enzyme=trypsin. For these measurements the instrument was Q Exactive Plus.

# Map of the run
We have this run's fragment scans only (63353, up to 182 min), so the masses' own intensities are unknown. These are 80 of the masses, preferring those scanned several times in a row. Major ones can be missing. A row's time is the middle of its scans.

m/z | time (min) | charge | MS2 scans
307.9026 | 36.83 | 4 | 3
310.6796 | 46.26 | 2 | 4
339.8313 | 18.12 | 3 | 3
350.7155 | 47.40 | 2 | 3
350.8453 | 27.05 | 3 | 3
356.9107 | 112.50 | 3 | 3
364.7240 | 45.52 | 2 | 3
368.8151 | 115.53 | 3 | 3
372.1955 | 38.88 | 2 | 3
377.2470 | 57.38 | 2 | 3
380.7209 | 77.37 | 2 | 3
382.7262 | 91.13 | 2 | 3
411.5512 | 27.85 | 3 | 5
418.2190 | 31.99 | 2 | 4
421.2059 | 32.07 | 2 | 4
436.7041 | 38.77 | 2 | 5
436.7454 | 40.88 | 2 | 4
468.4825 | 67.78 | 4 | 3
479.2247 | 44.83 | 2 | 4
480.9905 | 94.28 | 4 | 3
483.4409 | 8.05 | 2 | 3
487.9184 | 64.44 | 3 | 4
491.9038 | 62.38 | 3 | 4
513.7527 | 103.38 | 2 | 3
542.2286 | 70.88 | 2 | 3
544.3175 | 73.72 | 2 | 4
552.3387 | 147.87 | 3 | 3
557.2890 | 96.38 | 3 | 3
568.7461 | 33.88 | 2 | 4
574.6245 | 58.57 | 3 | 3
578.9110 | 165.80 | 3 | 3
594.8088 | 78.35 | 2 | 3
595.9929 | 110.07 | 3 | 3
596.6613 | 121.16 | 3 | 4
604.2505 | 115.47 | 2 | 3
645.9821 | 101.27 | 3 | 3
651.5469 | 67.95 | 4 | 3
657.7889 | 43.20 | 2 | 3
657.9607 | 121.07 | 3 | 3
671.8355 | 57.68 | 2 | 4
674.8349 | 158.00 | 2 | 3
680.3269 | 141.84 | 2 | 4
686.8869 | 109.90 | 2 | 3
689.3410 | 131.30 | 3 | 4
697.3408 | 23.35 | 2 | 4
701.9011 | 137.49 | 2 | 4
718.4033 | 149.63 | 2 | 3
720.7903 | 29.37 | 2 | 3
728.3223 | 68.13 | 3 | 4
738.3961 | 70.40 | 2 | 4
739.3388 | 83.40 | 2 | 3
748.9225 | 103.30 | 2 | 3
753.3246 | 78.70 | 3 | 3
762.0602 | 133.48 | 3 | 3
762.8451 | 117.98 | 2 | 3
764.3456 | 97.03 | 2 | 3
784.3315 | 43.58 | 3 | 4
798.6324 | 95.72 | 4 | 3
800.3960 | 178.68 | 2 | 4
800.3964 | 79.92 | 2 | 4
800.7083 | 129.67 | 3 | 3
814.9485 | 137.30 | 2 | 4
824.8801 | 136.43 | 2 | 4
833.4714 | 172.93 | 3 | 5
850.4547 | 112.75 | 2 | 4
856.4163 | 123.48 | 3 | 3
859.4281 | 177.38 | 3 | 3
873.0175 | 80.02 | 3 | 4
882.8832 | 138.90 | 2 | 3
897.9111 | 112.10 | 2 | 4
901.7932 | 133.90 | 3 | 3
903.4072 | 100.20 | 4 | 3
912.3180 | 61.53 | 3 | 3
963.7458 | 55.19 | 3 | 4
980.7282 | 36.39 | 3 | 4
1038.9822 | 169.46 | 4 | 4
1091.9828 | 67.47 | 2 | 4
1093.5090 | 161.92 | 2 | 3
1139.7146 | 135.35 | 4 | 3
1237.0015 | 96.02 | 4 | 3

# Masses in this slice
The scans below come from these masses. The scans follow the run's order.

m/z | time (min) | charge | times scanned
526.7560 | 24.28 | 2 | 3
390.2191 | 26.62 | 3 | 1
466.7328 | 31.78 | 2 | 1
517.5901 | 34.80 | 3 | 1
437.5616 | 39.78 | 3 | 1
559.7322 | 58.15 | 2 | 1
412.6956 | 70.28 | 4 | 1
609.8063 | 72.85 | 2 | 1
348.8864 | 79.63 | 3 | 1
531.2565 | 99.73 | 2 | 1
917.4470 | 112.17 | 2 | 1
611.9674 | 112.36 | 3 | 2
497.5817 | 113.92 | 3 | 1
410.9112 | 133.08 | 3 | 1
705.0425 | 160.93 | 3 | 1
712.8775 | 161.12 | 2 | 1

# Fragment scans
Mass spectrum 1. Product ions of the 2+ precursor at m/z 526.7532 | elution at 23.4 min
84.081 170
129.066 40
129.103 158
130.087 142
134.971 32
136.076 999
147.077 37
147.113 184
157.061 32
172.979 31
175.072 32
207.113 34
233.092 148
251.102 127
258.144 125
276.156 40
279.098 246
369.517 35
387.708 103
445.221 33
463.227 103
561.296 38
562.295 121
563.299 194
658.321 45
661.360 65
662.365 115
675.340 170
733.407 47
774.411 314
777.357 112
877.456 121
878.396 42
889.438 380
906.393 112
Identified fragments:
  147.113 y1
  276.156 y2
  561.296 y4
  675.340 y5
  774.411 y6
  387.708 y6++
  889.438 y7
  445.221 y7++
  279.098 b2
  777.357 b6
  906.393 b7
  129.103 y1-H2O
  130.087 y1-NH3
  258.144 y2-H2O
  658.321 y5-NH3
  251.102 a2
  878.396 a7
  84.081 imm. K-NH3
  136.076 imm. Y
Candidate: YDVNREEK
Conf.: 99%

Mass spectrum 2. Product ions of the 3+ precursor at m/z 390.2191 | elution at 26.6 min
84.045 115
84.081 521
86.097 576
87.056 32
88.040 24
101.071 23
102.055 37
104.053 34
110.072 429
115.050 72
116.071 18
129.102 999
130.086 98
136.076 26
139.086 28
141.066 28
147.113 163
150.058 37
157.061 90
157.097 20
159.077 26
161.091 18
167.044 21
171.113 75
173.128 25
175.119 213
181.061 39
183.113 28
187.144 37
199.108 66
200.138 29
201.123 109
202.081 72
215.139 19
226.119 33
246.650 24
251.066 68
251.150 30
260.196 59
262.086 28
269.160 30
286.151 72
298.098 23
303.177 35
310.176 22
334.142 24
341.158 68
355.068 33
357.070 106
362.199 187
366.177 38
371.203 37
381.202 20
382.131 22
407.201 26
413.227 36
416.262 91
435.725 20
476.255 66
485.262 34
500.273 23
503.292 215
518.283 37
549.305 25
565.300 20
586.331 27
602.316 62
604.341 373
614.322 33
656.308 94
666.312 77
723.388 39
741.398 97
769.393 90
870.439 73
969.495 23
Identified fragments:
  175.119 y1
  303.177 y2
  416.262 y3
  503.292 y4
  604.341 y5
  741.398 y6
  371.203 y6++
  485.262 y8++
  549.305 y9++
  200.138 b2
  565.300 b5
  286.151 y2-NH3
  586.331 y5-H2O
  723.388 y6-H2O
  362.199 y6-H2O++
  476.255 y8-H2O++
  183.113 b2-NH3
  366.177 int(DLH)
  84.045 imm. Q-NH3
  84.081 imm. K-NH3
  86.097 imm. L/I
  88.040 imm. D
  101.071 imm. Q
  110.072 imm. H
Candidate: AKDLHTSIQR
Conf.: 99%

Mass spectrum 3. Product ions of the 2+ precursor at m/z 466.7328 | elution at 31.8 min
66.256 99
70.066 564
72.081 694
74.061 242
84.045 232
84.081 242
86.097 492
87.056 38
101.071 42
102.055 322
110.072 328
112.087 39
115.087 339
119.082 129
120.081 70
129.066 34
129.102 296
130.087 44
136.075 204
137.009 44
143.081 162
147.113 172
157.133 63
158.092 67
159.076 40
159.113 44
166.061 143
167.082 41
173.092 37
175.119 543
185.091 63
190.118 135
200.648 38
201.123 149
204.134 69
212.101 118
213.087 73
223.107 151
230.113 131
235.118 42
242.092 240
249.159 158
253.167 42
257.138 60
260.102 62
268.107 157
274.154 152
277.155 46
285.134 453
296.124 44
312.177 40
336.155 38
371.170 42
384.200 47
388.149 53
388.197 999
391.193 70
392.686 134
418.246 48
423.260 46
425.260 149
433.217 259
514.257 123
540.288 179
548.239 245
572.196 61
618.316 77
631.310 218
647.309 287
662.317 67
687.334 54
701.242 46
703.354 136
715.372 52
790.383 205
Identified fragments:
  175.119 y1
  312.177 y2
  425.260 y3
  540.288 y4
  703.354 y5
  790.383 y6
  143.081 b2
  230.113 b3
  158.092 y1-NH3
  212.101 b3-H2O
  115.087 a2
  86.097 imm. L/I
  110.072 imm. H
  112.087 imm. R-NH3
  136.075 imm. Y
Candidate: AASYDLHR
Conf.: 99%

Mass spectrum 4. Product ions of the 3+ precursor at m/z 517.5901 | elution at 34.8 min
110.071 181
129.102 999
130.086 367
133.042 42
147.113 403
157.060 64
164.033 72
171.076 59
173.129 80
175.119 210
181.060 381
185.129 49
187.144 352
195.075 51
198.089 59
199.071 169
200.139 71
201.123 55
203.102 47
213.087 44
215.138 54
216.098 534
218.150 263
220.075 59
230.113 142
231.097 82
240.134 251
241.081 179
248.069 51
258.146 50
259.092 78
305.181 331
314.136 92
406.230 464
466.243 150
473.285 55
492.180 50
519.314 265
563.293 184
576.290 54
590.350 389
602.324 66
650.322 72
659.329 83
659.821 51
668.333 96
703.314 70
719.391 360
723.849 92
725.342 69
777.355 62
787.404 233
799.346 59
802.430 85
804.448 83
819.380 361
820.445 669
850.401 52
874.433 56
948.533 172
Identified fragments:
  147.113 y1
  218.150 y2
  305.181 y3
  406.230 y4
  519.314 y5
  590.350 y6
  719.391 y7
  820.445 y8
  948.533 y9
  668.333 y12++
  216.098 b2
  129.102 y1-H2O
  130.086 y1-NH3
  200.139 y2-H2O
  201.123 y2-NH3
  802.430 y8-H2O
  659.329 y12-H2O++
  659.821 y12-NH3++
  723.849 y13-NH3++
  198.089 b2-H2O
  199.071 b2-NH3
  185.129 int(AL)
  187.144 int(LT-CO)
  203.102 int(TE-CO)
  213.087 int(TE-H2O)
  215.138 int(LT)
  231.097 int(TE)
  240.134 int(EK-H2O)
  241.081 int(EE-H2O)
  258.146 int(EK)
  259.092 int(EE)
Candidate: SQEEEKTEALTSAK
Conf.: 99%

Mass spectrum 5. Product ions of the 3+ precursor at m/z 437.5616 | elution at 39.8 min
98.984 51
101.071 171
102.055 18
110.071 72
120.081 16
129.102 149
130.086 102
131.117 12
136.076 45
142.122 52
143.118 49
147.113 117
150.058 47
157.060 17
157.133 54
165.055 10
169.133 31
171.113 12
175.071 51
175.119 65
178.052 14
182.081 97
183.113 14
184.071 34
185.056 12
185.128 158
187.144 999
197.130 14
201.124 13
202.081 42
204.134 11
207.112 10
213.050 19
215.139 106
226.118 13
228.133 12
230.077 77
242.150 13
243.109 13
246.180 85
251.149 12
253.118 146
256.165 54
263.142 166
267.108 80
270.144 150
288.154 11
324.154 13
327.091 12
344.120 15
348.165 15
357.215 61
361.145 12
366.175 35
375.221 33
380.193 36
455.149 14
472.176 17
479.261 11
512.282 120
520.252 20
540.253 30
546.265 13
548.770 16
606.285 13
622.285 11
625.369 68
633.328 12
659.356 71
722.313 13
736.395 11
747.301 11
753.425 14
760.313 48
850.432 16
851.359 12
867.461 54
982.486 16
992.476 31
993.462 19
Identified fragments:
  147.113 y1
  246.180 y2
  375.221 y3
  512.282 y4
  625.369 y5
  753.425 y6
  867.461 y7
  982.486 y8
  548.770 y9++
  215.139 b2
  129.102 y1-H2O
  130.086 y1-NH3
  357.215 y3-H2O
  736.395 y6-NH3
  850.432 y7-NH3
  540.253 y9-NH3++
  197.130 b2-H2O
  187.144 a2
  202.081 int(ND-CO)
  228.133 int(LN)
  230.077 int(ND)
  242.150 int(QI)
  243.109 int(NQ)
  251.149 int(IH)
  267.108 int(HE)
  344.120 int(NDN)
  348.165 int(HEV-H2O)
  366.175 int(HEV)
  380.193 int(IHE)
  472.176 int(NDNQ)
  479.261 int(IHEV)
  101.071 imm. Q
  102.055 imm. E
  110.071 imm. H
Candidate: TLNDNQIHEVK
Conf.: 99%

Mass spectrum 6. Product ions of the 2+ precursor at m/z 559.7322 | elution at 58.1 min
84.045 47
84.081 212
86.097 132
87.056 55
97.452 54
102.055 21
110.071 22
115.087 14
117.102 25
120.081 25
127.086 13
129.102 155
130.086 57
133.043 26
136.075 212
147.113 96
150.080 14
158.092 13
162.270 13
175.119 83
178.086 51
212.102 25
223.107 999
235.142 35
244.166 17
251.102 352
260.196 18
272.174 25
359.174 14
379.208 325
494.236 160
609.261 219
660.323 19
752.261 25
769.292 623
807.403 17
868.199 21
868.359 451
Identified fragments:
  175.119 y1
  379.208 y3
  494.236 y4
  609.261 y5
  769.292 y6
  868.359 y7
  251.102 b2
  158.092 y1-NH3
  752.261 y6-NH3
  223.107 a2
  120.081 imm. F
  133.043 imm. C(cam)
  136.075 imm. Y
Candidate: SYVC[Carbamidomethyl]DDGFR
Conf.: 99%

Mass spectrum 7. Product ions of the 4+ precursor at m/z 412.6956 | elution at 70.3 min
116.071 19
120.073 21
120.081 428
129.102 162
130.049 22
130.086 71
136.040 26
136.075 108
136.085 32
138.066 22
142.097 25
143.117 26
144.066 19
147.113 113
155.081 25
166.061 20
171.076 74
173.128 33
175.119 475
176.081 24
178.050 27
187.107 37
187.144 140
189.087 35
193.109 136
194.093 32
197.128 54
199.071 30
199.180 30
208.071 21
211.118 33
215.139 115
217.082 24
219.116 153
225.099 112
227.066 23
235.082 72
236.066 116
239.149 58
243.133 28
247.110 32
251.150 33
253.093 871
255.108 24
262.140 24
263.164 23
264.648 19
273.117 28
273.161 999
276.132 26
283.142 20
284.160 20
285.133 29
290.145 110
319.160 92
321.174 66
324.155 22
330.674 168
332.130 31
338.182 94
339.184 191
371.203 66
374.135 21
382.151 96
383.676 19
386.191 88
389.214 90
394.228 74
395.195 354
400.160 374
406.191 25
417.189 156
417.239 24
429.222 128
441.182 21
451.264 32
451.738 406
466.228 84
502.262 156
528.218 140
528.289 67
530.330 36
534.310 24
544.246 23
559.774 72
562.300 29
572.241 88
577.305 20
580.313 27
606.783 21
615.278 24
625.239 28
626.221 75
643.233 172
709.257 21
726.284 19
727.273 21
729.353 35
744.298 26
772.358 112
Identified fragments:
  175.119 y1
  290.145 y2
  273.161 y4++
  330.674 y5++
  395.195 y6++
  451.738 y7++
  502.262 y8++
  559.774 y9++
  253.093 b2
  400.160 b3
  528.218 b4
  744.298 b6
  273.117 y2-NH3
  429.222 y3-NH3
  528.289 y4-NH3
  264.648 y4-NH3++
  772.358 y6-NH3
  386.191 y6-H2O++
  235.082 b2-H2O
  382.151 b3-H2O
  625.239 b5-H2O
  626.221 b5-NH3
  726.284 b6-H2O
  727.273 b6-NH3
  225.099 a2
  187.144 int(TL-CO)
  189.087 int(DT-CO)
  197.128 int(TL-H2O)
  199.071 int(DT-H2O)
  215.139 int(TL)
  217.082 int(DT)
  243.133 int(LE)
  276.132 int(FQ)
  285.133 int(HF)
  371.203 int(DVR)
  120.081 imm. F
Candidate: DHFQDTLEDVRDR isolated at M+2
Conf.: 99%

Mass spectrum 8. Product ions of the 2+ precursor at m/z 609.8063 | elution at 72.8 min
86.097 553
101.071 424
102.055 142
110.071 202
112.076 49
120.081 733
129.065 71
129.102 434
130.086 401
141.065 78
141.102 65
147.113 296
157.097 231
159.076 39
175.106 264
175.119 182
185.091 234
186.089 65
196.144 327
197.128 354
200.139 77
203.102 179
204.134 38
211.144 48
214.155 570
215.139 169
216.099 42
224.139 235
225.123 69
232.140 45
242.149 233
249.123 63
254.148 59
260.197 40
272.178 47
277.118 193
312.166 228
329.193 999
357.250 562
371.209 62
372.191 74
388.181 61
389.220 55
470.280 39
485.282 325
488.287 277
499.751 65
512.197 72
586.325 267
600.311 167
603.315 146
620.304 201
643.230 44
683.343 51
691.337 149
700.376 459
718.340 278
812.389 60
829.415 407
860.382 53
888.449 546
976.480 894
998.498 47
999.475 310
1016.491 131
Identified fragments:
  147.113 y1
  260.197 y2
  357.250 y3
  488.287 y4
  603.315 y5
  718.340 y6
  888.449 y8
  1016.491 y9
  203.102 b2
  388.181 b4
  129.102 y1-H2O
  130.086 y1-NH3
  470.280 y4-H2O
  998.498 y9-H2O
  999.475 y9-NH3
  499.751 y9-H2O++
  185.091 b2-H2O
  175.106 a2
  86.097 imm. L/I
  101.071 imm. Q
Candidate: TTQGIDDMPLK
Conf.: 99%

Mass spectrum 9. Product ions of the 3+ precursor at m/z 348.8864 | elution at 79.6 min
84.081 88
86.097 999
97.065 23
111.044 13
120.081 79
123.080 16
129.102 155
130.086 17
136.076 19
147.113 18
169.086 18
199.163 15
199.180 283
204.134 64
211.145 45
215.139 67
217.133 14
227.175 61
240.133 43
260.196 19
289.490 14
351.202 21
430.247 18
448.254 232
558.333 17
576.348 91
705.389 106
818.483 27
Identified fragments:
  147.113 y1
  204.134 y2
  351.202 y3
  448.254 y4
  576.348 y5
  705.389 y6
  227.175 b2
  129.102 y1-H2O
  130.086 y1-NH3
  430.247 y4-H2O
  199.180 a2
  84.081 imm. K-NH3
  86.097 imm. L/I
  120.081 imm. F
Candidate: ILLEKPFGK
Conf.: 99%

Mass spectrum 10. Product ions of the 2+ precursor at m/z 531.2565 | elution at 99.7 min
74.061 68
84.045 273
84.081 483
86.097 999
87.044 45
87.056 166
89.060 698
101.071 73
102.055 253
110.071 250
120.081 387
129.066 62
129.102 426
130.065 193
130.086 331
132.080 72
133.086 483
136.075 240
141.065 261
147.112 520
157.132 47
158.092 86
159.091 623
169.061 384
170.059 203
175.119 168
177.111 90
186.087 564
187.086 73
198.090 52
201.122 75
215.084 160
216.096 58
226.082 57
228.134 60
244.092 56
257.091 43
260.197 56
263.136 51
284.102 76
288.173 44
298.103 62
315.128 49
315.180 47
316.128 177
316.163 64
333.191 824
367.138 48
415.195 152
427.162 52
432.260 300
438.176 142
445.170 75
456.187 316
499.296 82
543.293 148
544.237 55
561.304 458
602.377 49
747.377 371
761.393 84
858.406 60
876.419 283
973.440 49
Identified fragments:
  147.112 y1
  333.191 y2
  432.260 y3
  561.304 y4
  747.377 y5
  876.419 y6
  186.087 b2
  315.128 b3
  129.102 y1-H2O
  130.086 y1-NH3
  315.180 y2-H2O
  316.163 y2-NH3
  543.293 y4-H2O
  858.406 y6-H2O
  973.440 y7-NH3
  169.061 b2-NH3
  298.103 b3-NH3
  158.092 a2
  415.195 int(WEV)
  427.162 int(EWE-H2O)
  445.170 int(EWE)
  544.237 int(EWEV)
  84.045 imm. E-H2O
  84.081 imm. K-NH3
  87.056 imm. N
  102.055 imm. E
  159.091 imm. W
Candidate: ANEWEVWK
Conf.: 99%

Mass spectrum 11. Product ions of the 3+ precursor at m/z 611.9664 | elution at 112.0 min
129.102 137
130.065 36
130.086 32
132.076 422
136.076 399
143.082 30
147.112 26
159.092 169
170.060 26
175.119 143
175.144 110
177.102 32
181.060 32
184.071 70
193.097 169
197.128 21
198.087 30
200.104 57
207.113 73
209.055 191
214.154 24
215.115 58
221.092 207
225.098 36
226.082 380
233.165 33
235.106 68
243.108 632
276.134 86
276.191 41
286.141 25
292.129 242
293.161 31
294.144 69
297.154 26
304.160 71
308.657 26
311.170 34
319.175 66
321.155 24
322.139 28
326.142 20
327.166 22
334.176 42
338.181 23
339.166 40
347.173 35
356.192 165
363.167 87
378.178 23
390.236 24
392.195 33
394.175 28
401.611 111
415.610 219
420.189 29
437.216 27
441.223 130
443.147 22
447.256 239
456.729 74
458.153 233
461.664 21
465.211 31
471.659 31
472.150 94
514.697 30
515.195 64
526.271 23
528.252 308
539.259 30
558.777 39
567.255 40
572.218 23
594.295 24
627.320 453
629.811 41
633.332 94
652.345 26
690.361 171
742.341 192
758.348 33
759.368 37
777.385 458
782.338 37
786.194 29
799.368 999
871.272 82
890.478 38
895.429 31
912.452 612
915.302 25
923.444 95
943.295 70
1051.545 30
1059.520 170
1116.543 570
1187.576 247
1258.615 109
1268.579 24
Identified fragments:
  175.119 y1
  304.160 y2
  441.223 y3
  528.252 y4
  627.320 y5
  742.341 y6
  799.368 y7
  912.452 y8
  456.729 y8++
  1059.520 y9
  1116.543 y10
  558.777 y10++
  1187.576 y11
  594.295 y11++
  1258.615 y12
  629.811 y12++
  243.108 b2
  356.192 b3
  363.167 y6-NH3++
  782.338 y7-NH3
  895.429 y8-NH3
  225.098 b2-H2O
  226.082 b2-NH3
  338.181 b3-H2O
  339.166 b3-NH3
  758.348 b8-NH3
  215.115 a2
  143.082 int(AA)
  193.097 int(GY-CO)
  200.104 int(AAG)
  207.113 int(YA-CO)
  221.092 int(GY)
  235.106 int(YA)
  276.134 int(AGF)
  286.141 int(LGD)
  292.129 int(GYA)
  334.176 int(IGY)
  347.173 int(AAGF)
  136.076 imm. Y
Candidate: NQIGYAAGFLGDVSHER
Conf.: 99%

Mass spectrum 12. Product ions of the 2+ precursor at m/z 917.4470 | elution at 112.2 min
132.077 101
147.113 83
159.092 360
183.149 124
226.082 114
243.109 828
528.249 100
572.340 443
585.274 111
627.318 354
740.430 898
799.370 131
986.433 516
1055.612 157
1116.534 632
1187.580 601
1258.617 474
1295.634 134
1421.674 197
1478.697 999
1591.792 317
The same neutral mass as scan 11, in a different charge state and at about the same time. Recurring here: scan 11's b2, y4, y5, y7, y10, y11 and y12.
Identified fragments:
  528.249 y4
  627.318 y5
  799.370 y7
  1116.534 y10
  1187.580 y11
  1258.617 y12
  1421.674 y13
  1478.697 y14
  1591.792 y15
  243.109 b2
  226.082 b2-NH3
Candidate: NQIGYAAGFLGDVSHER
Conf.: 99%

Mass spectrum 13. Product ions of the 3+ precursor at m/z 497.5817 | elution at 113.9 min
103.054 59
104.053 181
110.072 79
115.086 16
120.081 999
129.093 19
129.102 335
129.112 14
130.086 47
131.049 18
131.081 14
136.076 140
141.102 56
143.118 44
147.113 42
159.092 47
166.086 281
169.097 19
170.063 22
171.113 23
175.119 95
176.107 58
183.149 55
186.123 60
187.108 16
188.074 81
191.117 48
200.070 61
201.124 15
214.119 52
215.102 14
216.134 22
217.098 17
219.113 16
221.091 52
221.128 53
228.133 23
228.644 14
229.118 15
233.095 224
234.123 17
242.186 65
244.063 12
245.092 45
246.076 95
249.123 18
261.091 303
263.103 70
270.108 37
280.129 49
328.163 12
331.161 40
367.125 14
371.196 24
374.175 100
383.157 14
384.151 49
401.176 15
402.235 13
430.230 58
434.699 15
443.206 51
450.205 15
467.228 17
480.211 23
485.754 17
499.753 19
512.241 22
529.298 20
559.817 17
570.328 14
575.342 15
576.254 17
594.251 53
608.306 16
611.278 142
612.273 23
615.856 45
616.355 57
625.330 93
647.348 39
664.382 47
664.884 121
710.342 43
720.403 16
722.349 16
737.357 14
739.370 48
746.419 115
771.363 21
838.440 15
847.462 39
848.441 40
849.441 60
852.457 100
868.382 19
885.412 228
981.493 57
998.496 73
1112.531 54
Identified fragments:
  166.086 y1
  280.129 y2
  261.091 b2
  374.175 b3
  771.363 b7
  885.412 b8
  443.206 b8++
  998.496 b9
  499.753 b9++
  1112.531 b10
  263.103 y2-NH3
  868.382 b8-NH3
  434.699 b8-NH3++
  233.095 a2
  186.123 int(NV-CO)
  214.119 int(NV)
  228.133 int(NL)
  242.186 int(LK)
  270.108 int(PGD)
  328.163 int(NVN)
  384.151 int(PGDN)
  611.278 int(PGDNLN)
  104.053 imm. M
  120.081 imm. F
Candidate: MELKPGDNLNVNF
Conf.: 99%

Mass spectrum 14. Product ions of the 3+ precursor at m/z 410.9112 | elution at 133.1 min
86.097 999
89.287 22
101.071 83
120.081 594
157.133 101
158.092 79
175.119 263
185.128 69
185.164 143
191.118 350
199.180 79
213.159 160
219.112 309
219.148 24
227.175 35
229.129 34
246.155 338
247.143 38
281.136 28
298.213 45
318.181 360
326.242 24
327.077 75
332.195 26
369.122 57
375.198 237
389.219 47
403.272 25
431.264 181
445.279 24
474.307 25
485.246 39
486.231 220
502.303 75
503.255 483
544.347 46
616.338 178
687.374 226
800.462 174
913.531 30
Identified fragments:
  175.119 y1
  246.155 y2
  375.198 y3
  503.255 y4
  616.338 y5
  687.374 y6
  800.462 y7
  219.112 b2
  318.181 b3
  431.264 b4
  544.347 b5
  158.092 y1-NH3
  229.129 y2-NH3
  485.246 y4-H2O
  486.231 y4-NH3
  191.118 a2
  403.272 a4
  157.133 int(IA-CO)
  185.128 int(IA)
  185.164 int(VL-CO)
  199.180 int(LI-CO)
  213.159 int(VL)
  219.148 int(FV-CO)
  227.175 int(LI)
  247.143 int(FV)
  298.213 int(LIA)
  326.242 int(VLI)
  86.097 imm. L/I
  101.071 imm. Q
  120.081 imm. F
Candidate: AFVLIALQEAR
Conf.: 99%

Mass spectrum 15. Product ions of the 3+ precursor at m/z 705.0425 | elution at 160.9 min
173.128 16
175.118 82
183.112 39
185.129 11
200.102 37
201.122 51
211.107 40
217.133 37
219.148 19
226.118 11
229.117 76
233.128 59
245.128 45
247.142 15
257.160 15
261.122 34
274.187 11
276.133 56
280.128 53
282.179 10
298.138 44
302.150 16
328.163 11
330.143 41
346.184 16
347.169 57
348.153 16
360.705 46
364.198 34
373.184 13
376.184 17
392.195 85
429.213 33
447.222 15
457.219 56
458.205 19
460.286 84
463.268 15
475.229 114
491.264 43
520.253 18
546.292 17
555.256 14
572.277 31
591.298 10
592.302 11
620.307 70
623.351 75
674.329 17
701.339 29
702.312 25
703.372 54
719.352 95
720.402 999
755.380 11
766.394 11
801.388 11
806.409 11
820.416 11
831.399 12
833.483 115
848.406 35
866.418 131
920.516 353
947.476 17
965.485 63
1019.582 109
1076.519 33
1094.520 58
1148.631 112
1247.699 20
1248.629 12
Identified fragments:
  175.118 y1
  274.187 y2
  460.286 y4
  623.351 y5
  720.402 y6
  360.705 y6++
  833.483 y7
  920.516 y8
  1019.582 y9
  1148.631 y10
  1247.699 y11
  200.102 b2
  347.169 b3
  475.229 b4
  572.277 b5
  719.352 b6
  866.418 b7
  965.485 b8
  1094.520 b9
  257.160 y2-NH3
  703.372 y6-NH3
  330.143 b3-NH3
  457.219 b4-H2O
  458.205 b4-NH3
  555.256 b5-NH3
  701.339 b6-H2O
  848.406 b7-H2O
  947.476 b8-H2O
  1076.519 b9-H2O
  173.128 int(SL-CO)
  183.112 int(SL-H2O)
  201.122 int(SL)
  211.107 int(VE-H2O)
  217.133 int(PF-CO)
  219.148 int(FV-CO)
  226.118 int(QP)
  229.117 int(VE)
  233.128 int(PY-CO)
  245.128 int(PF)
  247.142 int(FV)
  261.122 int(PY)
  276.133 int(FQ)
  348.153 int(PYS)
  373.184 int(FQP)
  376.184 int(FVE)
  392.195 int(PFF)
  447.222 int(PYSV)
  491.264 int(PFFV)
  520.253 int(FQPF)
  546.292 int(PYSVV)
  620.307 int(PFFVE)
Candidate: QAFQPFFVEVSLPYSVVR
Conf.: 99%

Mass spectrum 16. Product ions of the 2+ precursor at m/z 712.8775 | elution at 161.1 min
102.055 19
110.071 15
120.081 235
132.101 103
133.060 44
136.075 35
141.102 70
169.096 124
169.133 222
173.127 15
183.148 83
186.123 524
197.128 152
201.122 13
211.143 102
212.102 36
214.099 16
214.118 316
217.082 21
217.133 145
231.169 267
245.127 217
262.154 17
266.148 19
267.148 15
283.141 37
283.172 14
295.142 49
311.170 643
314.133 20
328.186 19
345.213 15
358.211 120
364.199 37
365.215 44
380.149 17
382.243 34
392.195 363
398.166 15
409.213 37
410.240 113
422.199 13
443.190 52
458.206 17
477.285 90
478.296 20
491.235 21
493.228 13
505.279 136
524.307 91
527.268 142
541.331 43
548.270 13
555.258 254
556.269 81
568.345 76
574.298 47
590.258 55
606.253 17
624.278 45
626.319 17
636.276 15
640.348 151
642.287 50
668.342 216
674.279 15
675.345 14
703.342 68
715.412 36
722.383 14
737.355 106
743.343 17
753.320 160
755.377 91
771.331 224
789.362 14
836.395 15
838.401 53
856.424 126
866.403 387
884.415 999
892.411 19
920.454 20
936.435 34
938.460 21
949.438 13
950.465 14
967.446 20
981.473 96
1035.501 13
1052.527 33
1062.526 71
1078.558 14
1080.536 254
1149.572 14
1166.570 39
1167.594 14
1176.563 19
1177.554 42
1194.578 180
Identified fragments:
  132.101 y1
  231.169 y2
  345.213 y3
  541.331 y5
  211.143 b2
  358.211 b3
  505.279 b4
  668.342 b5
  755.377 b6
  884.415 b7
  981.473 b8
  1080.536 b9
  1194.578 b10
  328.186 y3-NH3
  524.307 y5-NH3
  866.403 b7-H2O
  1062.526 b9-H2O
  1176.563 b10-H2O
  1177.554 b10-NH3
  183.148 a2
  477.285 a4
  640.348 a5
  856.424 a7
  311.170 int(PVN)
  314.133 int(SEP)
  392.195 int(PFF)
  410.240 int(PVNV)
  458.206 int(FFY)
  555.258 int(PFFY)
  642.287 int(PFFYS)
  771.331 int(PFFYSE)
  102.055 imm. E
  120.081 imm. F
  136.075 imm. Y
Candidate: LPFFYSEPVNVL
Conf.: 98%

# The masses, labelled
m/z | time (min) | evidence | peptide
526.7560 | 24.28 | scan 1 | YDVNREEK
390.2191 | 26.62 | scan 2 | AKDLHTSIQR
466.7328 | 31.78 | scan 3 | AASYDLHR
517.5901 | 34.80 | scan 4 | SQEEEKTEALTSAK
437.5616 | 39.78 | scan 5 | TLNDNQIHEVK
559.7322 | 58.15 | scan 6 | SYVC[Carbamidomethyl]DDGFR
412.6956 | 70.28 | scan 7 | DHFQDTLEDVRDR isolated at M+2
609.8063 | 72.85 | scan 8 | TTQGIDDMPLK
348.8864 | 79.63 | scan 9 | ILLEKPFGK
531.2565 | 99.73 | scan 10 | ANEWEVWK
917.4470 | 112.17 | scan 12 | NQIGYAAGFLGDVSHER
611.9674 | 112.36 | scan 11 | NQIGYAAGFLGDVSHER
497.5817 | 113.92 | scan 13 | MELKPGDNLNVNF
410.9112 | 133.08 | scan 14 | AFVLIALQEAR
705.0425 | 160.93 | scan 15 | QAFQPFFVEVSLPYSVVR
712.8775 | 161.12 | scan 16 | LPFFYSEPVNVL